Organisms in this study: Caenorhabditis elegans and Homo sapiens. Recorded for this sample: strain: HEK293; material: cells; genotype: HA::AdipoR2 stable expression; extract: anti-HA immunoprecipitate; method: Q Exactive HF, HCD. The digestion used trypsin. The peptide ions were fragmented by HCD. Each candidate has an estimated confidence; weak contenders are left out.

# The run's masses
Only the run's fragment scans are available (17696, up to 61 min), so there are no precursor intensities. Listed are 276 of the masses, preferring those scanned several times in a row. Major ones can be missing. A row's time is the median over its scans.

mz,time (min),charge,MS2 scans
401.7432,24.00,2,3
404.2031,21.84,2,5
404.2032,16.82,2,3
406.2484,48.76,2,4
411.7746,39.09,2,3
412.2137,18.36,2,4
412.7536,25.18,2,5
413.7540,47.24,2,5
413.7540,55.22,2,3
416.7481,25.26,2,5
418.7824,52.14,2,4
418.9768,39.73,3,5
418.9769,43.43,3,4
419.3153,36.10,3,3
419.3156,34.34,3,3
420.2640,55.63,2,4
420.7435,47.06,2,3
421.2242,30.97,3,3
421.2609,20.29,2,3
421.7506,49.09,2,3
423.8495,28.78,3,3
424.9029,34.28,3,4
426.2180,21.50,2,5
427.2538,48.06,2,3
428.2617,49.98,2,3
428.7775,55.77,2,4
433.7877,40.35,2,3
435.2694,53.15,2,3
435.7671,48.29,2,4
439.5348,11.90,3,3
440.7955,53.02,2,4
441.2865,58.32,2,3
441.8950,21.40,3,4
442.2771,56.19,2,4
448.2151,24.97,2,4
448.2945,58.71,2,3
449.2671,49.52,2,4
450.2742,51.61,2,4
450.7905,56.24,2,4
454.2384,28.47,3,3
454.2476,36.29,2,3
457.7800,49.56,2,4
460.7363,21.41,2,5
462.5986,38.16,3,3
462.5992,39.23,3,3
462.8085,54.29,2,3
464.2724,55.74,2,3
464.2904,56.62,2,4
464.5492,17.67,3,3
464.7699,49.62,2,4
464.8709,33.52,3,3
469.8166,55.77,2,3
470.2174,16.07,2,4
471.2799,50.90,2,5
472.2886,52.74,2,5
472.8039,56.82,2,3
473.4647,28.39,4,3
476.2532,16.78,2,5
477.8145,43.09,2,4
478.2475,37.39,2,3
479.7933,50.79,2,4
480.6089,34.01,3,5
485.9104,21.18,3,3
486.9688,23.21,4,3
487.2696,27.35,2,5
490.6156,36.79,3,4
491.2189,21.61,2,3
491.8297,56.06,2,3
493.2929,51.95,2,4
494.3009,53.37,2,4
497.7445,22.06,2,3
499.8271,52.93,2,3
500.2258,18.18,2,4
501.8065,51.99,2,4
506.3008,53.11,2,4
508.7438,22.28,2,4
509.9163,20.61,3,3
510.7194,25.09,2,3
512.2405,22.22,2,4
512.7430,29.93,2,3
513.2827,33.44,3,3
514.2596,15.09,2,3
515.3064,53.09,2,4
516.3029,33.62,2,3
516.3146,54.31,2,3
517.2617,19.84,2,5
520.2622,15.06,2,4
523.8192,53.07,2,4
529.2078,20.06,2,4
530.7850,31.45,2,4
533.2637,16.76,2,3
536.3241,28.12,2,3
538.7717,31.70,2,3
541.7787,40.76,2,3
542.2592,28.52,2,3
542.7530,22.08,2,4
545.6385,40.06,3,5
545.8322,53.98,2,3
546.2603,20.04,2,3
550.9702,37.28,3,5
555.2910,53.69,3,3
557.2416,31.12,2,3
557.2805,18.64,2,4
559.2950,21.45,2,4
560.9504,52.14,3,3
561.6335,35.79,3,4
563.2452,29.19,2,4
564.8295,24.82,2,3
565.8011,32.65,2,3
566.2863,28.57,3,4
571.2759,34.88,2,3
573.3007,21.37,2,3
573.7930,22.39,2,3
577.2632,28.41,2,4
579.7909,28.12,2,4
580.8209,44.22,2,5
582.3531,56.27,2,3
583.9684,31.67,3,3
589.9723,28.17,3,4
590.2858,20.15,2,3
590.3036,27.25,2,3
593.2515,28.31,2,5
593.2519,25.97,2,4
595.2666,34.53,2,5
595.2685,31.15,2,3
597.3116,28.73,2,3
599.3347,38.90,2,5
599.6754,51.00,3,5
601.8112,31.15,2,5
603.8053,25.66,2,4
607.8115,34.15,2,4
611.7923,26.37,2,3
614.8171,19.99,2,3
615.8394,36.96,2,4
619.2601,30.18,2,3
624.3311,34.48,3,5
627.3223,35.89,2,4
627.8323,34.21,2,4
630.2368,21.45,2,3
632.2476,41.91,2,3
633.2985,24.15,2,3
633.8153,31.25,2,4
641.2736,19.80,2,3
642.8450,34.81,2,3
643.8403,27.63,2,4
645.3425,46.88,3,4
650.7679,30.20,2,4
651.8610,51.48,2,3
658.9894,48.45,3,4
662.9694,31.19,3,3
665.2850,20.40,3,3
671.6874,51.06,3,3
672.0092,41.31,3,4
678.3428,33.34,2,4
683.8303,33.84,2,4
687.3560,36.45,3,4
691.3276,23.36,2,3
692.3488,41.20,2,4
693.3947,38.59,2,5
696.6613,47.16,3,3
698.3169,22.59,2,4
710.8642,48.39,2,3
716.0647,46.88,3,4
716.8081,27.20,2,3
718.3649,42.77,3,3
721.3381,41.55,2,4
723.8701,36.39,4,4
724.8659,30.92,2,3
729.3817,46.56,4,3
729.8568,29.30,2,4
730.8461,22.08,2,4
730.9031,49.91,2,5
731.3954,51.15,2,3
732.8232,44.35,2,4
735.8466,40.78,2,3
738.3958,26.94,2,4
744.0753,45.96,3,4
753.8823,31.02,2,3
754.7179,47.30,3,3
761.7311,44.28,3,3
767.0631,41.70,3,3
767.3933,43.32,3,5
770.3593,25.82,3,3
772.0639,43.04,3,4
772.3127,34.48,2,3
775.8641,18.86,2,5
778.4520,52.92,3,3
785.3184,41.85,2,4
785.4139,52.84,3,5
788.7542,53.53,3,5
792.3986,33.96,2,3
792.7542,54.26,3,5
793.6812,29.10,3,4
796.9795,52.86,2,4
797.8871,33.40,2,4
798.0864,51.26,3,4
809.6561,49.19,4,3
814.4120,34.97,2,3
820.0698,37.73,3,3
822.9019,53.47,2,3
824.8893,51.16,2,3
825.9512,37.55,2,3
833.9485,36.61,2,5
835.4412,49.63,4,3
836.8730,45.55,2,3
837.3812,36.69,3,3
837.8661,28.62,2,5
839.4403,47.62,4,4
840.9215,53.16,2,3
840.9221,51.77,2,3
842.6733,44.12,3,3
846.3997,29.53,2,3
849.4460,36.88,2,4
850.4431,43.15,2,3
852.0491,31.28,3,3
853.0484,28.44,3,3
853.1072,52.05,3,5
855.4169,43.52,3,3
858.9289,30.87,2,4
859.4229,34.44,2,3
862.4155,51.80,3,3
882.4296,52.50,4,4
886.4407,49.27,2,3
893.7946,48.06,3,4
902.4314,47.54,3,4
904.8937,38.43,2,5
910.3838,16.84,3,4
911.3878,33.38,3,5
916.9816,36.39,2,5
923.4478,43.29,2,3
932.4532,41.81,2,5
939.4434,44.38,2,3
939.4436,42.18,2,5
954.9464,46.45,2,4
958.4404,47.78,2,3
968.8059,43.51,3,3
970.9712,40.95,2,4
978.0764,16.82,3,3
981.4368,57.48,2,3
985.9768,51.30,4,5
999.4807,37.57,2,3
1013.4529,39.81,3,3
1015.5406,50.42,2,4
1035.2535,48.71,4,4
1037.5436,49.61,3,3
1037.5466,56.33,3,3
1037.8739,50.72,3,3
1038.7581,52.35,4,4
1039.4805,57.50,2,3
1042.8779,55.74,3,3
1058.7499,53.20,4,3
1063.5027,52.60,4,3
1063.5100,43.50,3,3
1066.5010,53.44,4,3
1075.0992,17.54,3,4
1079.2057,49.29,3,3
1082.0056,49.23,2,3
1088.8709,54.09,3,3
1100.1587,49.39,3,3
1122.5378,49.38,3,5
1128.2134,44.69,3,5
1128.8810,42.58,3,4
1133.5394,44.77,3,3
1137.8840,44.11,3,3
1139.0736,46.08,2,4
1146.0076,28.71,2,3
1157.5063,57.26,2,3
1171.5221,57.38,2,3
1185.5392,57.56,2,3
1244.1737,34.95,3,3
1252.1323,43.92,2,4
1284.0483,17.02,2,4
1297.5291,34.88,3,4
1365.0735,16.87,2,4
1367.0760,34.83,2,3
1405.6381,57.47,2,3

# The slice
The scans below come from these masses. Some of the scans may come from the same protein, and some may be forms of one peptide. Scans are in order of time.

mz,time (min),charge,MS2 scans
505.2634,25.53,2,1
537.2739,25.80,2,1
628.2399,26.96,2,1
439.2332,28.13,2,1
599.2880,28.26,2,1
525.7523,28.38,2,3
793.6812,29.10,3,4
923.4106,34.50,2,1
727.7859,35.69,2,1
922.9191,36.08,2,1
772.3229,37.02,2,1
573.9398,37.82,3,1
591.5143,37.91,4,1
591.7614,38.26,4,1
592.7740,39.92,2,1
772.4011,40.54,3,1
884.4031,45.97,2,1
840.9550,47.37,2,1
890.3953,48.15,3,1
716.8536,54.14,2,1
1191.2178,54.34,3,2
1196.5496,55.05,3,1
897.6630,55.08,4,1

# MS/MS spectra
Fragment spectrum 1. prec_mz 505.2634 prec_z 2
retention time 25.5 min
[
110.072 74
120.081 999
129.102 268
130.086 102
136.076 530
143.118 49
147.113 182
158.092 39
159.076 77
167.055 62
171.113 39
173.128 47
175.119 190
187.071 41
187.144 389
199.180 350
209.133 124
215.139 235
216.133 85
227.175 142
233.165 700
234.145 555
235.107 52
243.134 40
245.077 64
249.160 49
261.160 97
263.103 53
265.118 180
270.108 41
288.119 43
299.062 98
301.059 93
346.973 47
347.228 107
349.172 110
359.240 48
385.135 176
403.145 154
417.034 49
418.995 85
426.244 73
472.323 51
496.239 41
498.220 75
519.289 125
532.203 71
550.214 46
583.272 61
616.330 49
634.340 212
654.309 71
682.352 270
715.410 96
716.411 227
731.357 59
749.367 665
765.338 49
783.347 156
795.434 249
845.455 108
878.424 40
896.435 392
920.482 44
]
Peak assignments: 147.113 y1+ +K, 234.145 y2+ +S, 347.228 y3+ +I, 634.340 y6+ +EGT, 749.367 y7+ +D, 896.435 y8+ +F, 261.160 b2+ +LF, 129.102 y1-H2O+, 130.086 y1-NH3+, 216.133 y2-H2O+, 616.330 y6-H2O+, 731.357 y7-H2O+, 878.424 y8-H2O+, 233.165 a2+, 159.076 internal GT, 187.071 internal EG, 187.144 internal TI-CO, 215.139 internal TI, 235.107 internal FD-CO, 245.077 internal DE, 263.103 internal FD, 270.108 internal EGT-H2O, 288.119 internal EGT, 403.145 internal DEGT, 120.081 imm(F)
Proposed peptide: LFDEGTISK - secure, 99%
Source protein: Nucleotidyltransferase MB21D2 (MB21D2, Q8IYB1)

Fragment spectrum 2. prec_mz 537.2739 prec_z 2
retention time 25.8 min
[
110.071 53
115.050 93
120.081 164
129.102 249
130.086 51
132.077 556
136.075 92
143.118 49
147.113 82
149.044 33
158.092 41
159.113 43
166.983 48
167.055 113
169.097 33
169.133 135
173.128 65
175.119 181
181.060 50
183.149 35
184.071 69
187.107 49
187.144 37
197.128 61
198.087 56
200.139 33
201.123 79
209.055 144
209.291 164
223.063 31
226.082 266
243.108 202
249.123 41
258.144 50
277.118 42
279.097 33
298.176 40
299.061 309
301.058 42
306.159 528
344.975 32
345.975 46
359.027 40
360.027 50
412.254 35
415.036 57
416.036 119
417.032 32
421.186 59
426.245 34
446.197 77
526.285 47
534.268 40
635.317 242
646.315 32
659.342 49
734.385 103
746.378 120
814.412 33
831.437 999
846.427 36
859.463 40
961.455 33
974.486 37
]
Peak assignments: 175.119 y1+ +R, 306.159 y2+ +M, 421.186 y3+ +D, 534.268 y4+ +L, 635.317 y5+ +T, 734.385 y6+ +V, 831.437 y7+ +P, 243.108 b2+ +NQ, 158.092 y1-NH3+, 814.412 y7-NH3+, 226.082 b2-NH3+, 298.176 internal PVT, 526.285 internal PVTLD
Proposed peptide: NQPVTLDMR - secure, 99%
Source protein: Nucleotidyltransferase MB21D2 (MB21D2, Q8IYB1)

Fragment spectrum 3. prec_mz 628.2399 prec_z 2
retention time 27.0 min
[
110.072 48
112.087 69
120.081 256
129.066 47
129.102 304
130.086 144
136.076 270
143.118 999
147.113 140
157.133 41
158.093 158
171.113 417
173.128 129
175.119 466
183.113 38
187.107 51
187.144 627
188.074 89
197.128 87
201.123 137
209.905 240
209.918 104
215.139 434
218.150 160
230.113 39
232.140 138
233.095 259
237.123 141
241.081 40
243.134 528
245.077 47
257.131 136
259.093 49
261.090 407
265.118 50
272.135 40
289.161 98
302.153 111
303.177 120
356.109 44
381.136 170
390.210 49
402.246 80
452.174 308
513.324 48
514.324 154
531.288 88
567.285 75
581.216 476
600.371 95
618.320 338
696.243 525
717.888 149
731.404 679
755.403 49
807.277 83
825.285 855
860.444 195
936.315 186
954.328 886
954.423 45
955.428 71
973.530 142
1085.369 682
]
Peak assignments: 175.119 y1+ +R, 232.140 y2+ +G, 381.136 y3+ +C(+45.99), 452.174 y4+ +A, 581.216 y5+ +E, 696.243 y6+ +D, 825.285 y7+ +E, 954.328 y8+ +E, 1085.369 y9+ +M, 171.113 b2+ +GI, 302.153 b3+ +M, 158.093 y1-NH3+, 807.277 y7-H2O+, 936.315 y8-H2O+, 143.118 a2+, 233.095 internal ME-CO, 241.081 internal EE-H2O, 245.077 internal ED, 259.093 internal EE, 261.090 internal ME, 112.087 imm(R-NH3)
Proposed peptide: GIMEEDEAC(+45.99)GR - secure, 99%
Source protein: Junction plakoglobin (JUP, P14923)

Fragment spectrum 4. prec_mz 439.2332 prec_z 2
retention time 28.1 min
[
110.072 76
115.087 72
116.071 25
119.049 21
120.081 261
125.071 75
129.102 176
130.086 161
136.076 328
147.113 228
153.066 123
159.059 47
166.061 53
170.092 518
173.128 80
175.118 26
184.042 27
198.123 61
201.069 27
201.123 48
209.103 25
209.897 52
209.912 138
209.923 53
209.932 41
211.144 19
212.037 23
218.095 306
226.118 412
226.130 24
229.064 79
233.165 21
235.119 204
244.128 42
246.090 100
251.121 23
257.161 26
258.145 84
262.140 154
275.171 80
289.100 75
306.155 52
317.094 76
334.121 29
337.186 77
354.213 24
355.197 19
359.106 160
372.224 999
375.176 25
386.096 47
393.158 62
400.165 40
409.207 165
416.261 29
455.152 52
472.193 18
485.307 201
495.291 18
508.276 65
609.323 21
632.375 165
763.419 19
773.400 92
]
Peak assignments: 147.113 y1+ +K, 275.171 y2+ +Q, 372.224 y3+ +P, 485.307 y4+ +L, 632.375 y5+ +F, 763.419 y6+ +M, 246.090 b2+ +NM, 393.158 b3+ +F, 129.102 y1-H2O+, 130.086 y1-NH3+, 257.161 y2-H2O+, 258.145 y2-NH3+, 354.213 y3-H2O+, 355.197 y3-NH3+, 229.064 b2-NH3+, 218.095 a2+, 198.123 internal PQ-CO, 211.144 internal LP, 226.118 internal PQ, 120.081 imm(F)
Proposed peptide: NMFLPQK - secure, 99%
Source protein: Cullin-5 (CUL5, Q93034)

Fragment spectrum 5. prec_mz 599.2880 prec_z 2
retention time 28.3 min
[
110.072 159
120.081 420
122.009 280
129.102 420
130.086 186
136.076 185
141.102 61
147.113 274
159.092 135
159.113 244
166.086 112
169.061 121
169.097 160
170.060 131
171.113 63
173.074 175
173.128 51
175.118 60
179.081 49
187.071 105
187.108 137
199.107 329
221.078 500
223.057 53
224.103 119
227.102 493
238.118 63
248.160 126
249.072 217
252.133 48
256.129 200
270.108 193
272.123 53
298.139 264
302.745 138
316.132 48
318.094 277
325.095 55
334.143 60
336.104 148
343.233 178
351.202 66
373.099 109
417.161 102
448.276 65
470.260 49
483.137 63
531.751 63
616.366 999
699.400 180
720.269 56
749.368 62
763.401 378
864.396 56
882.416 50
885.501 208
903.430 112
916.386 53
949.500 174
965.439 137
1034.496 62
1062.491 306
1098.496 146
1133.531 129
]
Peak assignments: 147.113 y1+ +K, 248.160 y2+ +T, 448.276 y4+ +SI, 616.366 y6+ +PA, 763.401 y7+ +M(+15.99), 949.500 y9+ +SV, 1098.496 y10+ +C(+45.99), 249.072 b2+ +VC(+45.99), 336.104 b3+ +S, 129.102 y1-H2O+, 130.086 y1-NH3+, 343.233 y3-H2O+, 699.400 y7-CH4SO+, 885.501 y9-CH4SO+, 1034.496 y10-CH4SO+, 318.094 b3-H2O+, 417.161 b4-H2O+, 221.078 a2+, 238.118 internal PAS-H2O, 256.129 internal PAS, 316.132 internal M(+15.99)PA, 334.143 internal SVM(+15.99), 470.260 internal PASIT, 483.137 internal C(+45.99)SVM(+15.99)
Proposed peptide: VC(+45.99)SVM(+15.99)PASITK - secure, 99%
Source protein: Proactivator polypeptide-like 1 (PSAPL1, Q6NUJ1)

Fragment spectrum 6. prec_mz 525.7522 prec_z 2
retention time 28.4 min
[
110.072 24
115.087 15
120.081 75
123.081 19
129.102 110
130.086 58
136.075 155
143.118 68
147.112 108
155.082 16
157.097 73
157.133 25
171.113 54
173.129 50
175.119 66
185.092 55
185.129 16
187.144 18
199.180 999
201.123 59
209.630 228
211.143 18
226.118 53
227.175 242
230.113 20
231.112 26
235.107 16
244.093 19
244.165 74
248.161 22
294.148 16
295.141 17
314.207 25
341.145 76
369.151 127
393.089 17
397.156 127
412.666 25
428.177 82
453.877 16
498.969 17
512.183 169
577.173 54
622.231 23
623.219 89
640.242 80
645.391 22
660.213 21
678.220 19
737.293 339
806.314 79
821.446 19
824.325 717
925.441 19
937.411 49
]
Peak assignments: 147.112 y1+ +K, 248.161 y2+ +T, 397.156 y3+ +C(+45.99), 512.183 y4+ +D, 640.242 y5+ +Q, 737.293 y6+ +P, 369.151 y6++, 824.325 y7+ +S, 412.666 y7++, 937.411 y8+ +I, 227.175 b2+ +LI, 314.207 b3+ +S, 129.102 y1-H2O+, 130.086 y1-NH3+, 622.231 y5-H2O+, 623.219 y5-NH3+, 806.314 y7-H2O+, 199.180 a2+, 157.097 internal SP-CO, 173.129 internal IS-CO, 185.092 internal SP, 201.123 internal IS, 226.118 internal PQ, 244.093 internal QD, 341.145 internal PQD, 393.089 internal QDC(+45.99), 428.177 internal SPQD
Proposed peptide: LISPQDC(+45.99)TK - secure, 99%
Source protein: Kallikrein-7 (KLK7, P49862)

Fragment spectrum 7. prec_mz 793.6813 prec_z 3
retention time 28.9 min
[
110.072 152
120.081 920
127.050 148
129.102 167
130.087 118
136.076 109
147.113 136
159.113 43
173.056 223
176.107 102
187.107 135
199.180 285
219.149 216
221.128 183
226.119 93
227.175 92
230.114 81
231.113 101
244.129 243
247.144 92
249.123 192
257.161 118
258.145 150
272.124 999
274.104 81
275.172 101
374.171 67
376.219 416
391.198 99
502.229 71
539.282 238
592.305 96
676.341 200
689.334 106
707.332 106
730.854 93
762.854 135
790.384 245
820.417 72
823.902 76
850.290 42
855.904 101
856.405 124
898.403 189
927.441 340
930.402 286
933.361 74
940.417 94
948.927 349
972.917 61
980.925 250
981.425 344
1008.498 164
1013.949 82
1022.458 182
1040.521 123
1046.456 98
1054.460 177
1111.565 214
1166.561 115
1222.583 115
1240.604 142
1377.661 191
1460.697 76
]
Peak assignments: 147.113 y1+ +K, 275.172 y2+ +Q, 376.219 y3+ +T, 539.282 y4+ +Y, 676.341 y5+ +H, 790.384 y6+ +N, 927.441 y7+ +H, 1040.521 y8+ +L, 1111.565 y9+ +A, 1240.604 y10+ +E, 1377.661 y11+ +H, 689.334 y11++, 762.854 y12++ +M(+15.99), 855.904 y14++ +SV, 930.402 y15++ +C(+45.99), 980.925 y16++ +T, 1054.460 y17++ +F, 173.056 b2+ +GD, 272.124 b3+ +V, 129.102 y1-H2O+, 130.087 y1-NH3+, 257.161 y2-H2O+, 258.145 y2-NH3+, 1460.697 y12-CH4SO+, 730.854 y12-CH4SO++, 823.902 y14-CH4SO++, 898.403 y15-CH4SO++, 948.927 y16-CH4SO++, 1022.458 y17-CH4SO++, 502.229 b5-H2O+, 244.129 a3+, 159.113 internal SV-CO, 187.107 internal SV, 219.149 internal VF-CO, 221.128 internal FT-CO, 230.114 internal TQ, 231.113 internal FT-H2O, 247.144 internal VF, 249.123 internal FT, 110.072 imm(H), 120.081 imm(F), 136.076 imm(Y), 856.405 y14++ iso1, 981.425 y16++ iso1
Proposed peptide: GDVFTC(+45.99)SVM(+15.99)HEALHNHYTQK - secure, 99%

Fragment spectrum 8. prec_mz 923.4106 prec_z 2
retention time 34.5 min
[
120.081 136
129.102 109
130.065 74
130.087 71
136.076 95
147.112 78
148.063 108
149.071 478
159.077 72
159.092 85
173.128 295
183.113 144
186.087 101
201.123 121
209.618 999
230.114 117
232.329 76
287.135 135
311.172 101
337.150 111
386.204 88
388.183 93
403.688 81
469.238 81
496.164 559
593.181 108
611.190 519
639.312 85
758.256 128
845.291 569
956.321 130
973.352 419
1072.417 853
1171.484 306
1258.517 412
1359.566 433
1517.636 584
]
Peak assignments: 496.164 y4+, 611.190 y5+ +N(+0.98), 758.256 y6+ +F, 845.291 y7+ +S, 973.352 y8+ +Q, 1072.417 y9+ +V, 1171.484 y10+ +V, 1258.517 y11+ +S, 1359.566 y12+ +T, 1517.636 y14+ +GT, 201.123 b2+ +VT, 386.204 b4+ +QG, 593.181 y5-H2O+, 956.321 y8-NH3+, 183.113 b2-H2O+, 311.172 b3-H2O+, 469.238 b5-H2O+, 173.128 a2+, 159.077 internal GT, 186.087 internal QG, 230.114 internal TQ, 287.135 internal TQG, 388.183 internal TQGT, 120.081 imm(F)
Proposed peptide: VTQGTTSVVQSFN(+0.98)RGDC(+45.99) - secure, 99%

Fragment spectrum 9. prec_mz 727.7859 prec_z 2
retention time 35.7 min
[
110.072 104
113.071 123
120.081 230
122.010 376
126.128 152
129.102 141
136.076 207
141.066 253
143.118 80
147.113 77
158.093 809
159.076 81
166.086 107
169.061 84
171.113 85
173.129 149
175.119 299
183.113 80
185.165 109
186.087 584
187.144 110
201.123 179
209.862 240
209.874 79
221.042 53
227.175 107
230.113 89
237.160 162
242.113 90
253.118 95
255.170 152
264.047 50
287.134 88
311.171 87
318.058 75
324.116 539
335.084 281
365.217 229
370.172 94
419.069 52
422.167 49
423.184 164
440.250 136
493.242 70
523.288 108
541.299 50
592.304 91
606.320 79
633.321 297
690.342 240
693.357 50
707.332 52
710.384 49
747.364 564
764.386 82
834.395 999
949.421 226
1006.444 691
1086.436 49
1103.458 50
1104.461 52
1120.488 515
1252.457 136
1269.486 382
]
Peak assignments: 175.119 y1+ +R, 324.116 y2+ +C(+45.99), 423.184 y3+ +V, 633.321 y5+ +PL, 690.342 y6+ +G, 747.364 y7+ +G, 834.395 y8+ +S, 949.421 y9+ +D, 1006.444 y10+ +G, 1120.488 y11+ +N, 1269.486 y12+ +C(+45.99), 186.087 b2+ +NA, 335.084 b3+ +C(+45.99), 1103.458 y11-NH3+, 1252.457 y12-NH3+, 169.061 b2-NH3+, 318.058 b3-NH3+, 158.093 a2+, 221.042 internal AC(+45.99), 264.047 internal C(+45.99)N, 1104.461 y11-NH3+ iso1
Proposed peptide: NAC(+45.99)NGDSGGPLVC(+45.99)R - secure, 99%
Source protein: Kallikrein-7 (KLK7, P49862)

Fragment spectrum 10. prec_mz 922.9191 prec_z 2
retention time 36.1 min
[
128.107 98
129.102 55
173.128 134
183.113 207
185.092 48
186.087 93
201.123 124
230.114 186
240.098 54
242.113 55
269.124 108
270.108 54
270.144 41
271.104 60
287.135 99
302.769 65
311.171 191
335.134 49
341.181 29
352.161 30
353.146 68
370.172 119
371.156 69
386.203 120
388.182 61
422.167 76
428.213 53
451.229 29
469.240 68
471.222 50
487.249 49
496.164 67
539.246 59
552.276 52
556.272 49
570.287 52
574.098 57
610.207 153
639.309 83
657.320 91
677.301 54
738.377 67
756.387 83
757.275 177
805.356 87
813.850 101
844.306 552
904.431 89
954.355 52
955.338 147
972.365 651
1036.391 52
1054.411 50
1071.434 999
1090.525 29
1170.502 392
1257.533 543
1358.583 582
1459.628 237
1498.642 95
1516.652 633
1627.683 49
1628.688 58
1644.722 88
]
Relative to scan 8, the neutral mass is about 0.98 Da lighter. Shared peaks include that scan's b2+, b4+ and y4+. Shifted by that mass: that scan's y5+ to 610.207, y6+ to 757.275, y7+ to 844.306, y8+ to 972.365, y9+ to 1071.434.
Peak assignments: 496.164 y4+, 610.207 y5+ +N, 757.275 y6+ +F, 844.306 y7+ +S, 972.365 y8+ +Q, 1071.434 y9+ +V, 1170.502 y10+ +V, 1257.533 y11+ +S, 1358.583 y12+ +T, 1459.628 y13+ +T, 1516.652 y14+ +G, 1644.722 y15+ +Q, 201.123 b2+ +VT, 386.203 b4+ +QG, 487.249 b5+ +T, 954.355 y8-H2O+, 955.338 y8-NH3+, 1054.411 y9-NH3+, 1498.642 y14-H2O+, 1627.683 y15-NH3+, 813.850 y15-H2O++, 183.113 b2-H2O+, 311.171 b3-H2O+, 469.240 b5-H2O+, 570.287 b6-H2O+, 657.320 b7-H2O+, 756.387 b8-H2O+, 173.128 a2+, 186.087 internal QG, 230.114 internal TQ, 269.124 internal TQG-H2O, 287.135 internal TQG, 388.182 internal TQGT, 1628.688 y15-NH3+ iso1
Proposed peptide: VTQGTTSVVQSFNRGDC(+45.99) - secure, 99%

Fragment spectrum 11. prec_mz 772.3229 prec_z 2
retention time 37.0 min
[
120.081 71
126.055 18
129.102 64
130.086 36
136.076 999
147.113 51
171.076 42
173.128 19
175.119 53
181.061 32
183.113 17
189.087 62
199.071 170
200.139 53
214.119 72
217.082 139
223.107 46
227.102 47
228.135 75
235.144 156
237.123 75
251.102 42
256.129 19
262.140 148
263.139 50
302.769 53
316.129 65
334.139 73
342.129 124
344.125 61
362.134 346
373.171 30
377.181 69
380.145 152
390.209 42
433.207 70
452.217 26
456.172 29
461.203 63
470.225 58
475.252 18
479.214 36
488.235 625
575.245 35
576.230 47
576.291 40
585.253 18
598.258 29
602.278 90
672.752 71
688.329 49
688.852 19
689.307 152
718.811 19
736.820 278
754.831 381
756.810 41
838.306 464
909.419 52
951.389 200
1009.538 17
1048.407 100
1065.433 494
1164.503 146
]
Peak assignments: 147.113 y1+ +K, 262.140 y2+ +D, 488.235 y4+ +PE, 602.278 y5+ +N, 689.307 y6+ +S, 838.306 y7+ +C(+45.99), 951.389 y8+ +L, 1065.433 y9+ +N, 1164.503 y10+ +V, 217.082 b2+ +ES, 380.145 b3+ +Y, 479.214 b4+ +V, 129.102 y1-H2O+, 130.086 y1-NH3+, 373.171 y3-H2O+, 470.225 y4-H2O+, 585.253 y5-NH3+, 1048.407 y9-NH3+, 199.071 b2-H2O+, 362.134 b3-H2O+, 461.203 b4-H2O+, 575.245 b5-H2O+, 576.230 b5-NH3+, 688.329 b6-H2O+, 189.087 a2+, 200.139 internal NL-CO, 214.119 internal VN, 223.107 internal SY-CO, 227.102 internal PE, 228.135 internal NL, 235.144 internal YV-CO, 251.102 internal SY, 263.139 internal YV, 342.129 internal PED, 377.181 internal YVN, 456.172 internal NPED, 136.076 imm(Y)
Proposed peptide: ESYVNLC(+45.99)SNPEDK - secure, 99%
Source protein: Cullin-5 (CUL5, Q93034)

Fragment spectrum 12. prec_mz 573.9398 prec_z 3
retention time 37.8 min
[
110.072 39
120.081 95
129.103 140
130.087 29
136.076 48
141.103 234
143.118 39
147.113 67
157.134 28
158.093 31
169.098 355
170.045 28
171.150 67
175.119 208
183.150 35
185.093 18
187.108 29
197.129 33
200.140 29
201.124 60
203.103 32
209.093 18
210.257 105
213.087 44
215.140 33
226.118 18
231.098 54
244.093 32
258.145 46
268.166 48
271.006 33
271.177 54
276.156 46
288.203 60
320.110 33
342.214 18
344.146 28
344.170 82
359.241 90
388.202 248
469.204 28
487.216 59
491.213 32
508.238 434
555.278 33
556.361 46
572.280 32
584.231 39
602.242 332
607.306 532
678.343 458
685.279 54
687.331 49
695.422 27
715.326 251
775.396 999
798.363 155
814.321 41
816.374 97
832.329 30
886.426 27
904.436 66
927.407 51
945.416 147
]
Peak assignments: 175.119 y1+ +R, 288.203 y2+ +L, 359.241 y3+ +A, 508.238 y4+ +C(+45.99), 607.306 y5+ +V, 678.343 y6+ +A, 775.396 y7+ +P, 388.202 y7++, 904.436 y8+ +E, 244.093 b3+ +AGD, 487.216 b5+ +KD, 602.242 b6+ +D, 715.326 b7+ +I, 816.374 b8+ +T, 945.416 b9+ +E, 158.093 y1-NH3+, 271.177 y2-NH3+, 342.214 y3-NH3+, 491.213 y4-NH3+, 886.426 y8-H2O+, 469.204 b5-H2O+, 584.231 b6-H2O+, 798.363 b8-H2O+, 927.407 b9-H2O+, 687.331 a7+, 141.103 internal PA-CO, 169.098 internal PA, 197.129 internal IT-H2O, 203.103 internal TE-CO, 213.087 internal TE-H2O, 215.140 internal IT, 231.098 internal TE, 268.166 internal PAV, 320.110 internal AVC(+45.99), 344.146 internal DDI
Proposed peptide: AGDKDDITEPAVC(+45.99)ALR - secure, 99%
Source protein: Junction plakoglobin (JUP, P14923)

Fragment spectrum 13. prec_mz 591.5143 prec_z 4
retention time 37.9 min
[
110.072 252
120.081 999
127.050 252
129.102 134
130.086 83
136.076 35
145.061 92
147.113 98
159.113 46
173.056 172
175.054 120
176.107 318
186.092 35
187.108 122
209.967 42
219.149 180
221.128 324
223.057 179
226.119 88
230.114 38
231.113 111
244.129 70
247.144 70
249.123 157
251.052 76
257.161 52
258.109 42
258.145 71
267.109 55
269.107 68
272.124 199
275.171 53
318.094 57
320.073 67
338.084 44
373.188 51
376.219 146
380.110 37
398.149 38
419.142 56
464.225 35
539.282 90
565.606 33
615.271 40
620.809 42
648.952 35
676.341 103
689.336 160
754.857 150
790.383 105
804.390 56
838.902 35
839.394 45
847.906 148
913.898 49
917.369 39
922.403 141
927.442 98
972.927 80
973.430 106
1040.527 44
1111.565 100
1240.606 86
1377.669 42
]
Against scan 7, the neutral mass is about 15.99 Da lighter. The peaks in common include that scan's y5+, y6+, y7+, y8+, y9+, y10+, y11+ and y11++. Moved by the same mass, divided by the ion's charge: scan 7's y12++ to 754.857, y14++ to 847.906, y15++ to 922.403, y16++ to 972.927.
Peak assignments: 147.113 y1+ +K, 275.171 y2+ +Q, 376.219 y3+ +T, 539.282 y4+ +Y, 676.341 y5+ +H, 226.119 y5+++, 790.383 y6+ +N, 927.442 y7+ +H, 464.225 y7++, 1040.527 y8+ +L, 1111.565 y9+ +A, 1240.606 y10+ +E, 620.809 y10++, 1377.669 y11+ +H, 689.336 y11++, 754.857 y12++ +M, 804.390 y13++ +V, 847.906 y14++ +S, 565.606 y14+++, 922.403 y15++ +C(+45.99), 615.271 y15+++, 972.927 y16++ +T, 648.952 y16+++, 173.056 b2+ +GD, 272.124 b3+ +V, 129.102 y1-H2O+, 130.086 y1-NH3+, 257.161 y2-H2O+, 258.145 y2-NH3+, 838.902 y14-H2O++, 839.394 y14-NH3++, 913.898 y15-NH3++, 145.061 a2+, 244.129 a3+, 159.113 internal SV-CO, 187.108 internal SV, 219.149 internal VF-CO, 221.128 internal FT-CO, 223.057 internal TC(+45.99)-CO, 230.114 internal TQ, 231.113 internal FT-H2O, 247.144 internal VF, 249.123 internal FT, 251.052 internal TC(+45.99), 267.109 internal HE, 269.107 internal MH, 320.073 internal TC(+45.99)S-H2O, 338.084 internal TC(+45.99)S, 398.149 internal MHE, 110.072 imm(H), 120.081 imm(F), 136.076 imm(Y), 973.430 y16++ iso1
Proposed peptide: GDVFTC(+45.99)SVMHEALHNHYTQK - secure, 99%

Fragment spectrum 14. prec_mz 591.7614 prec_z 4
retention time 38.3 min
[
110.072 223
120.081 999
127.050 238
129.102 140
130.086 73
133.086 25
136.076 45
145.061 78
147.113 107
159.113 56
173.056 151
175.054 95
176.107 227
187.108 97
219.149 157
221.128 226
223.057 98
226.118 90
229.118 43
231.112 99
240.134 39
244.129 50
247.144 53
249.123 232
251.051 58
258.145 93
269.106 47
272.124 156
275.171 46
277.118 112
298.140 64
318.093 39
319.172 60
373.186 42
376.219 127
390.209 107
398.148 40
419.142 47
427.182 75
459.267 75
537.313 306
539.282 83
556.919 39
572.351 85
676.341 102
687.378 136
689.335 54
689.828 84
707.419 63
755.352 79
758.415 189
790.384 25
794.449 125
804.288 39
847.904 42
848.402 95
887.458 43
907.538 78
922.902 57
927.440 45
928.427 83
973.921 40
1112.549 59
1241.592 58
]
Compared with scan 13, this peptide measures about 0.99 Da heavier. The peaks in common include that scan's b2+, b3+, y1+, y2+, y3+, y4+, y5+ and y5+++. Shifted by that mass, divided by the ion's charge: that scan's y7+ to 928.427, y9+ to 1112.549, y10+ to 1241.592, y11++ to 689.828, y12++ to 755.352.
Peak assignments: 147.113 y1+ +K, 275.171 y2+ +Q, 376.219 y3+ +T, 539.282 y4+ +Y, 676.341 y5+ +H, 226.118 y5+++, 928.427 y7+ +HN(+0.98), 1112.549 y9+ +AL, 1241.592 y10+ +E, 689.828 y11++ +H, 755.352 y12++ +M, 848.402 y14++ +SV, 922.902 y15++ +C(+45.99), 173.056 b2+ +GD, 272.124 b3+ +V, 129.102 y1-H2O+, 130.086 y1-NH3+, 258.145 y2-NH3+, 145.061 a2+, 244.129 a3+, 159.113 internal SV-CO, 187.108 internal SV, 219.149 internal VF-CO, 221.128 internal FT-CO, 223.057 internal TC(+45.99)-CO, 231.112 internal FT-H2O, 247.144 internal VF, 249.123 internal FT, 251.051 internal TC(+45.99), 269.106 internal MH, 398.148 internal MHE, 110.072 imm(H), 120.081 imm(F), 136.076 imm(Y)
Proposed peptide: GDVFTC(+45.99)SVMHEALHN(+0.98)HYTQK - uncertain, 55% or another sequence or form - uncertain, 45%

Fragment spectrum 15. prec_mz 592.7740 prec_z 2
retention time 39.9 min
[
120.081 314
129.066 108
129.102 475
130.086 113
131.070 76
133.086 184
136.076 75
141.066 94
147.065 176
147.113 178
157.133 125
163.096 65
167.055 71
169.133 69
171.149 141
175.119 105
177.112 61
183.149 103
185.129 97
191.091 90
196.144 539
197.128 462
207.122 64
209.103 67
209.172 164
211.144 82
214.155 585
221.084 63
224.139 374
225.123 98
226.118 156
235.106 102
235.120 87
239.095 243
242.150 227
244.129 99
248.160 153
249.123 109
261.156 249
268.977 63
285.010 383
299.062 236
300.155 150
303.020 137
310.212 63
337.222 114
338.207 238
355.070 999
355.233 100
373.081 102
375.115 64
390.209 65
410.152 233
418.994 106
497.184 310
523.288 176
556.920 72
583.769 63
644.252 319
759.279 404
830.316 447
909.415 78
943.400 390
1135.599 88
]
Peak assignments: 147.113 y1+ +K, 261.156 y2+ +N, 410.152 y3+ +C(+45.99), 497.184 y4+ +S, 644.252 y5+ +F, 759.279 y6+ +D, 830.316 y7+ +A, 943.400 y8+ +L, 242.150 b2+ +QL, 355.233 b3+ +L, 129.102 y1-H2O+, 130.086 y1-NH3+, 244.129 y2-NH3+, 224.139 b2-H2O+, 225.123 b2-NH3+, 337.222 b3-H2O+, 338.207 b3-NH3+, 523.288 b5-H2O+, 214.155 a2+, 583.769 precursor-H2O++, 157.133 internal LA-CO, 185.129 internal LA, 235.106 internal FS, 300.155 internal LAD, 120.081 imm(F)
Proposed peptide: QLLADFSC(+45.99)NK - secure, 99%
Source protein: Protein-glutamine gamma-glutamyltransferase E (TGM3, Q08188)

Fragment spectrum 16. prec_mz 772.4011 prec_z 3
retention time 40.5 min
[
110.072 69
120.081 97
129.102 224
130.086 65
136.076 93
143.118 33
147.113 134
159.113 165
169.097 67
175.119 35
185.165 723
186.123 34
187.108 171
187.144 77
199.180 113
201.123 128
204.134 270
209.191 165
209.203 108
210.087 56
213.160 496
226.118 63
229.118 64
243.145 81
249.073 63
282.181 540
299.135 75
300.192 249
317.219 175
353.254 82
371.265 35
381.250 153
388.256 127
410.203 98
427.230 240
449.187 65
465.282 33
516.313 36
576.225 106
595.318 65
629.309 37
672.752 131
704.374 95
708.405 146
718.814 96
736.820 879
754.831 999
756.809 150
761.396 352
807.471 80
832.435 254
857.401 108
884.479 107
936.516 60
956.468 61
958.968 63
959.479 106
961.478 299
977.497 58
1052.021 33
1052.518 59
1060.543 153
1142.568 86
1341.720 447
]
Peak assignments: 147.113 y1+ +K, 204.134 y2+ +G, 317.219 y3+ +L, 159.113 y3++, 388.256 y4+ +A, 516.313 y5+ +Q, 704.374 y7+ +GM, 761.396 y8+ +G, 832.435 y9+ +A, 961.478 y10+ +E, 1060.543 y11+ +V, 1341.720 y14+ +PAI, 884.479 y18++, 958.968 y19++ +C(+45.99), 1052.021 y21++ +SV, 213.160 b2+ +VL, 300.192 b3+ +S, 1142.568 b11+, 129.102 y1-H2O+, 130.086 y1-NH3+, 186.123 y2-H2O+, 187.108 y2-NH3+, 282.181 b3-H2O+, 381.250 b4-H2O+, 956.468 b9-H2O+, 185.165 a2+, 169.097 internal PA, 201.123 internal LS, 229.118 internal VE, 243.145 internal NK, 249.073 internal VC(+45.99), 299.135 internal PSN, 427.230 internal PSNK, 449.187 internal LSVC(+45.99), 595.318 internal PSNKPA, 1052.518 y21++ iso1
Proposed peptide: VLSVC(+45.99)PSNKPAIVEAGGMQALGK - secure, 99%
Source protein: Junction plakoglobin (JUP, P14923)

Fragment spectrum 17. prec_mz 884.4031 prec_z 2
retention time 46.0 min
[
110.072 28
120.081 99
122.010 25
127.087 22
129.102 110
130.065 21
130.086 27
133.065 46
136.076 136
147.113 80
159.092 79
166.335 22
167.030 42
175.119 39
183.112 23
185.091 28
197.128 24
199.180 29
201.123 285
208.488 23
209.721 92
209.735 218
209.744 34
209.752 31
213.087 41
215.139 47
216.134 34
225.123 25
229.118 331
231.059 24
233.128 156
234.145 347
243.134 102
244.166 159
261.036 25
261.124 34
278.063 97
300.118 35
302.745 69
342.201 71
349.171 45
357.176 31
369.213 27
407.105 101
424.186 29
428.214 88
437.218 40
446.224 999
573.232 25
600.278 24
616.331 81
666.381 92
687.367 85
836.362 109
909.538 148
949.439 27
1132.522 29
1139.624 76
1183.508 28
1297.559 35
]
Peak assignments: 147.113 y1+ +K, 234.145 y2+ +S, 349.171 y3+ +D, 446.224 y4+ +P, 616.331 y6+ +GI, 687.367 y7+ +A, 836.362 y8+ +C(+45.99), 949.439 y9+ +L, 1183.508 y11+ +SM(+15.99), 1297.559 y12+ +N, 229.118 b2+ +DL, 342.201 b3+ +L, 129.102 y1-H2O+, 130.086 y1-NH3+, 216.134 y2-H2O+, 428.214 y4-H2O+, 201.123 a2+, 185.091 internal PD-CO, 213.087 internal PD, 215.139 internal LE-CO, 225.123 internal LE-H2O, 243.134 internal LE, 261.124 internal M(+15.99)L, 278.063 internal C(+45.99)AG, 300.118 internal PDS, 357.176 internal LEN
Proposed peptide: DLLENSM(+15.99)LC(+45.99)AGIPDSK - secure, 99%
Source protein: Kallikrein-7 (KLK7, P49862)

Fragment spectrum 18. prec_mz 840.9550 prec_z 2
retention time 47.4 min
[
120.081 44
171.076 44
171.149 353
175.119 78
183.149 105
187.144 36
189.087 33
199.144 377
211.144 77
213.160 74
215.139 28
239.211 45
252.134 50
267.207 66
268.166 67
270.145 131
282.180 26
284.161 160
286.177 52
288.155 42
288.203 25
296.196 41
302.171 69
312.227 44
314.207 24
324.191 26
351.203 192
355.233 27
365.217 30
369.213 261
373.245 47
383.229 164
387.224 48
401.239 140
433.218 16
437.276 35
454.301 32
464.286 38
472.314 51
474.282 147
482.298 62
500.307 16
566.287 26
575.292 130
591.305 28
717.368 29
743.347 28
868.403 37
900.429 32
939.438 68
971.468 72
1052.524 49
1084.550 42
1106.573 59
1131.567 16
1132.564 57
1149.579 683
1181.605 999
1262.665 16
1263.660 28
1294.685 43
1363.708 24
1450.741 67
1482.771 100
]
Peak assignments: 175.119 y1+ +R, 288.203 y2+ +L, 474.282 y3+ +W, 717.368 y5+ +QD, 971.468 y7+ +TH(+15.99), 1084.550 y8+ +I, 1181.605 y9+ +P, 591.305 y9++, 1294.685 y10+ +L, 1482.771 y12+ +ST, 199.144 b2+ +VV, 286.177 b3+ +S, 387.224 b4+ +T, 500.307 b5+ +L, 268.166 b3-H2O+, 369.213 b4-H2O+, 482.298 b5-H2O+, 171.149 a2+, 472.314 a5+, 171.076 internal ST-H2O, 183.149 internal LP-CO, 187.144 internal TL-CO, 189.087 internal ST, 211.144 internal LP, 215.139 internal TL, 270.145 internal VST-H2O, 284.161 internal STL-H2O, 288.155 internal VST, 302.171 internal STL, 401.239 internal VSTL
Proposed peptide: VVSTLPITH(+15.99)QDWLR - favoured, 75% or another sequence or form - outside chance, 25%

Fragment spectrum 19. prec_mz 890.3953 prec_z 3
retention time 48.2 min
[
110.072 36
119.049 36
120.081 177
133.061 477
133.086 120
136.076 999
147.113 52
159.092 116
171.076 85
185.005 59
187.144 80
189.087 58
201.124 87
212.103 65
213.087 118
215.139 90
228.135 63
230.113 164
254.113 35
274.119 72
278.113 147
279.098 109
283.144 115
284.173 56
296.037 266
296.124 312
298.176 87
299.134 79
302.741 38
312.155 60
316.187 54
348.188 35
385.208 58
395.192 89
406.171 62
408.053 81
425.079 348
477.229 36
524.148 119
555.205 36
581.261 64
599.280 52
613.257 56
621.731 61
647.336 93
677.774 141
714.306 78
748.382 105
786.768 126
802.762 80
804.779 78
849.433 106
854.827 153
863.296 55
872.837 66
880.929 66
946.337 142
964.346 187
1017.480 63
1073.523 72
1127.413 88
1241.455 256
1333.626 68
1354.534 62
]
Peak assignments: 133.061 y1+ +N, 296.124 y2+ +Y, 599.280 b6+, 714.306 b7+ +D, 863.296 b8+ +C(+45.99), 964.346 b9+ +T, 1127.413 b10+ +Y, 1241.455 b11+ +N, 1354.534 b12+ +L, 278.113 y2-H2O+, 279.098 y2-NH3+, 406.171 y3-H2O+, 581.261 b6-H2O+, 946.337 b9-H2O+, 298.176 internal TLT-H2O, 316.187 internal TLT, 613.257 internal PQNSAD, 136.076 imm(Y)
Proposed peptide: TPQNSADC(+45.99)TYNLSSTLTLTSTQYN - favoured, 80% or TQPNSADC(+45.99)TYNLSSTLTLTSTQYN - outside chance, 5%

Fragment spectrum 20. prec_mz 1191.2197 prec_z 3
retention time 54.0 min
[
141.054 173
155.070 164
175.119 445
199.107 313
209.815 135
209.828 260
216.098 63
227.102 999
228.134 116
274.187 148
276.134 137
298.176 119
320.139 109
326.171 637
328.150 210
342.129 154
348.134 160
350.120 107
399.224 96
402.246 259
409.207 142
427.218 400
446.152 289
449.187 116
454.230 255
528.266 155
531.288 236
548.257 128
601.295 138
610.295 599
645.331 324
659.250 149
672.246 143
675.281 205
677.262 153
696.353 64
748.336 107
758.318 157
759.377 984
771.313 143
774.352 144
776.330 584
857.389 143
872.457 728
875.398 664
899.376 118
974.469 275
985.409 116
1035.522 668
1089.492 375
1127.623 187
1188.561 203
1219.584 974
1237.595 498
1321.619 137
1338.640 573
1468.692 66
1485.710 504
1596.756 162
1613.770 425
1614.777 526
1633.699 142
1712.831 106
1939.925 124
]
Peak assignments: 175.119 y1+ +R, 274.187 y2+ +V, 402.246 y3+ +Q, 531.288 y4+ +E, 645.331 y5+ +N, 759.377 y6+ +N, 872.457 y7+ +I, 1035.522 y8+ +Y, 1237.595 y9+ +W(+15.99), 1338.640 y10+ +T, 1485.710 y11+ +F, 1613.770 y12+ +Q, 1712.831 y13+ +V, 199.107 b2+ +TP, 328.150 b3+ +E, 427.218 b4+ +V, 528.266 b5+ +T, 677.262 b6+ +C(+45.99), 776.330 b7+ +V, 875.398 b8+ +V, 974.469 b9+ +V, 1089.492 b10+ +D, 1188.561 b11+ +V, 1633.699 b15+, 1219.584 y9-H2O+, 610.295 y9-H2O++, 1321.619 y10-NH3+, 1468.692 y11-NH3+, 1596.756 y12-NH3+, 409.207 b4-H2O+, 659.250 b6-H2O+, 758.318 b7-H2O+, 857.389 b8-H2O+, 399.224 a4+, 748.336 a7+, 216.098 internal SQ, 227.102 internal PE, 228.134 internal VQ, 276.134 internal QF, 326.171 internal PEV, 342.129 internal DPE, 350.120 internal VTC(+45.99), 446.152 internal SQDD, 449.187 internal VTC(+45.99)V, 454.230 internal PEVQ, 601.295 internal PEVQF, 675.281 internal PEVTC(+45.99)V, 1614.777 y12+ iso1
Proposed peptide: TPEVTC(+45.99)VVVDVSQDDPEVQFTW(+15.99)YINNEQVR - probable, 90%

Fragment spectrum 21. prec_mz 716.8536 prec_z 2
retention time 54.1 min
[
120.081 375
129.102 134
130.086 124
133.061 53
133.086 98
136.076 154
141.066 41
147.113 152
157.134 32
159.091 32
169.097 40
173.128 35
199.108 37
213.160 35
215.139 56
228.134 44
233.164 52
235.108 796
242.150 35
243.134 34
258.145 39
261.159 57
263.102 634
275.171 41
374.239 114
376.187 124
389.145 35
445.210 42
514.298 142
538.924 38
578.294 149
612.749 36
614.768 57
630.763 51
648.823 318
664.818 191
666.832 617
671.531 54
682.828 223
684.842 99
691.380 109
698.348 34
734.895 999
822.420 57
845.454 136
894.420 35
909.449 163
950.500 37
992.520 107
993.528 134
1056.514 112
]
Peak assignments: 147.113 y1+ +K, 275.171 y2+ +Q, 374.239 y3+ +V, 578.294 y5+ +GM(+15.99), 691.380 y6+ +L, 822.420 y7+ +M, 909.449 y8+ +S, 1056.514 y9+ +F, 263.102 b2+ +DF, 376.187 b3+ +I, 129.102 y1-H2O+, 130.086 y1-NH3+, 258.145 y2-NH3+, 514.298 y5-CH4SO+, 845.454 y8-CH4SO+, 992.520 y9-CH4SO+, 235.108 a2+, 228.134 internal VQ, 233.164 internal FI-CO, 261.159 internal FI, 120.081 imm(F), 993.528 y9-CH4SO+ iso1
Proposed peptide: DFIFSMLGM(+15.99)VQK as its M+1 isotope - secure, 99%
Source protein: Nucleotidyltransferase MB21D2 (MB21D2, Q8IYB1)

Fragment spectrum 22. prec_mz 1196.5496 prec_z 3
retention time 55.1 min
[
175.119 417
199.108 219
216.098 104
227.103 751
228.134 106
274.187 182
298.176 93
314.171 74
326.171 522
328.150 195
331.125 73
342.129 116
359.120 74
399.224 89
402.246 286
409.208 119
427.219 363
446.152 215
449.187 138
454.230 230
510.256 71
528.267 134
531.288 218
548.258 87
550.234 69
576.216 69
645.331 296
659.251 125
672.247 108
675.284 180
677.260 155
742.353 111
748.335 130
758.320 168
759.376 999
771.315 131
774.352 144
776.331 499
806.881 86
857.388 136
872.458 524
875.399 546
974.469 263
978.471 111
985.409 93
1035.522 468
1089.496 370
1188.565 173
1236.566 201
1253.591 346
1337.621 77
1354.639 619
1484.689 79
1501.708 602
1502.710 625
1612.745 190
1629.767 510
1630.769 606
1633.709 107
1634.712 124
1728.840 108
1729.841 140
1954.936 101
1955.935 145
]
Compared with scan 20, the neutral mass is about 15.99 Da heavier. Recurring here: that scan's y1+, y2+, y3+, y4+, y5+, y6+, y7+ and y8+. Moved by the same mass: scan 20's y9+ to 1253.591, y10+ to 1354.639, y11+ to 1501.708, y12+ to 1629.767, y13+ to 1728.840.
Peak assignments: 175.119 y1+ +R, 274.187 y2+ +V, 402.246 y3+ +Q, 531.288 y4+ +E, 645.331 y5+ +N, 759.376 y6+ +N, 872.458 y7+ +I, 1035.522 y8+ +Y, 1253.591 y9+ +W(+31.99), 1354.639 y10+ +T, 1501.708 y11+ +F, 1629.767 y12+ +Q, 1728.840 y13+ +V, 1954.936 y15+ +PE, 199.108 b2+ +TP, 328.150 b3+ +E, 427.219 b4+ +V, 528.267 b5+ +T, 677.260 b6+ +C(+45.99), 776.331 b7+ +V, 875.399 b8+ +V, 974.469 b9+ +V, 1089.496 b10+ +D, 1188.565 b11+ +V, 1633.709 b15+, 742.353 y6-NH3+, 1236.566 y9-NH3+, 1337.621 y10-NH3+, 1484.689 y11-NH3+, 1612.745 y12-NH3+, 806.881 y12-NH3++, 409.208 b4-H2O+, 510.256 b5-H2O+, 659.251 b6-H2O+, 758.320 b7-H2O+, 857.388 b8-H2O+, 399.224 a4+, 748.335 a7+, 216.098 internal SQ, 227.103 internal PE, 228.134 internal VQ, 314.171 internal VVD, 326.171 internal PEV, 331.125 internal SQD, 342.129 internal DPE, 359.120 internal QDD, 446.152 internal SQDD, 449.187 internal VTC(+45.99)V, 454.230 internal PEVQ, 576.216 internal PEVTC(+45.99), 675.284 internal PEVTC(+45.99)V, 1502.710 y11+ iso1, 1630.769 y12+ iso1, 1634.712 b15+ iso1, 1729.841 y13+ iso1, 1955.935 y15+ iso1
Proposed peptide: TPEVTC(+45.99)VVVDVSQDDPEVQFTW(+31.99)YINNEQVR - probable, 90%

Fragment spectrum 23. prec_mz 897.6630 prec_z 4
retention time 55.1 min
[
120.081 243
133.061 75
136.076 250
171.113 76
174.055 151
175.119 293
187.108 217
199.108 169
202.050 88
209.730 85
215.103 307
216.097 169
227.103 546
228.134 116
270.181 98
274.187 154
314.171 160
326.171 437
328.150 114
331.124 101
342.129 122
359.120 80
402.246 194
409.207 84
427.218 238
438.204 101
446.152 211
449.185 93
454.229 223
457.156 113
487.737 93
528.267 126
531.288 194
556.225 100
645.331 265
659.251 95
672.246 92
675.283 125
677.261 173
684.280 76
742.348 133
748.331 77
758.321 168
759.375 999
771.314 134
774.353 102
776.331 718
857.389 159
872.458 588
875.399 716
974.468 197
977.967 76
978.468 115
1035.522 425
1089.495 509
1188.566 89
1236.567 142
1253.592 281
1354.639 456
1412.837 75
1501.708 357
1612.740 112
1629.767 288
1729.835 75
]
Same neutral mass as scan 22, at another charge and at about the same time. The peaks in common include that scan's y5+, y6+, y7+, y8+, y9+, y10+, y11+ and y12+.
Peak assignments: 175.119 y1+ +R, 274.187 y2+ +V, 402.246 y3+ +Q, 531.288 y4+ +E, 645.331 y5+ +N, 759.375 y6+ +N, 872.458 y7+ +I, 1035.522 y8+ +Y, 1253.592 y9+ +W(+31.99), 1354.639 y10+ +T, 1501.708 y11+ +F, 1629.767 y12+ +Q, 977.967 y15++ +PEV, 199.108 b2+ +TP, 328.150 b3+ +E, 427.218 b4+ +V, 528.267 b5+ +T, 677.261 b6+ +C(+45.99), 776.331 b7+ +V, 875.399 b8+ +V, 974.468 b9+ +V, 1089.495 b10+ +D, 1188.566 b11+ +V, 742.348 y6-NH3+, 1236.567 y9-NH3+, 1612.740 y12-NH3+, 409.207 b4-H2O+, 659.251 b6-H2O+, 758.321 b7-H2O+, 857.389 b8-H2O+, 171.113 a2+, 187.108 internal VS, 215.103 internal VD, 216.097 internal SQ, 227.103 internal PE, 228.134 internal VQ, 314.171 internal VVD, 326.171 internal PEV, 331.124 internal SQD, 342.129 internal DPE, 359.120 internal QDD, 446.152 internal SQDD, 449.185 internal VTC(+45.99)V, 454.229 internal PEVQ, 457.156 internal DDPE, 675.283 internal PEVTC(+45.99)V, 120.081 imm(F), 136.076 imm(Y), 978.468 y15++ iso1
Proposed peptide: TPEVTC(+45.99)VVVDVSQDDPEVQFTW(+31.99)YINNEQVR - probable, 90%

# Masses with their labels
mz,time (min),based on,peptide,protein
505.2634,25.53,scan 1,LFDEGTISK,MB21D2
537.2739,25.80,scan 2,NQPVTLDMR,MB21D2
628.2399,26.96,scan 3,GIMEEDEAC(+45.99)GR,JUP
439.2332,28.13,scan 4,NMFLPQK,CUL5
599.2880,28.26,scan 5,VC(+45.99)SVM(+15.99)PASITK,PSAPL1
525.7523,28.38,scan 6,LISPQDC(+45.99)TK,KLK7
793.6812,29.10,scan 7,GDVFTC(+45.99)SVM(+15.99)HEALHNHYTQK,-
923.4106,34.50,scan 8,VTQGTTSVVQSFN(+0.98)RGDC(+45.99),-
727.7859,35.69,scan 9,NAC(+45.99)NGDSGGPLVC(+45.99)R,KLK7
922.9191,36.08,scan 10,VTQGTTSVVQSFNRGDC(+45.99),-
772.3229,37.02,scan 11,ESYVNLC(+45.99)SNPEDK,CUL5
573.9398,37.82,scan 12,AGDKDDITEPAVC(+45.99)ALR,JUP
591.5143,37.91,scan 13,GDVFTC(+45.99)SVMHEALHNHYTQK,-
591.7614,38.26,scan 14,GDVFTC(+45.99)SVMHEALHN(+0.98)HYTQK (uncertain),-
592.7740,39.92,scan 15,QLLADFSC(+45.99)NK,TGM3
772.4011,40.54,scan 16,VLSVC(+45.99)PSNKPAIVEAGGMQALGK,JUP
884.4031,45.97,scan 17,DLLENSM(+15.99)LC(+45.99)AGIPDSK,KLK7
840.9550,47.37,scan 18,VVSTLPITH(+15.99)QDWLR (uncertain),-
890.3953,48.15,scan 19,TPQNSADC(+45.99)TYNLSSTLTLTSTQYN (uncertain),-
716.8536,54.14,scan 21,DFIFSMLGM(+15.99)VQK as its M+1 isotope,MB21D2
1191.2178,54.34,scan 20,TPEVTC(+45.99)VVVDVSQDDPEVQFTW(+15.99)YINNEQVR,-
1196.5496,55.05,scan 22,TPEVTC(+45.99)VVVDVSQDDPEVQFTW(+31.99)YINNEQVR,-
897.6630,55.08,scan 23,TPEVTC(+45.99)VVVDVSQDDPEVQFTW(+31.99)YINNEQVR,-

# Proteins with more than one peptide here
- Scans 1, 2 and 21: 3 peptides of Nucleotidyltransferase MB21D2 (MB21D2, Q8IYB1). These scans cover residues 64-75, 131-139 and 152-160 of its 491 residues.
- Scans 3, 12 and 16: 3 peptides of Junction plakoglobin (JUP, P14923). These scans cover residues 41-51, 337-359 and 445-460 of its 745 residues.
- Scans 4 and 11: 2 peptides of Cullin-5 (CUL5, Q93034). These scans cover residues 182-194 and 744-750 of its 780 residues.
- Scans 6, 9 and 17: 3 peptides of Kallikrein-7 (KLK7, P49862). These scans cover residues 170-178, 182-197 and 199-212 of its 253 residues.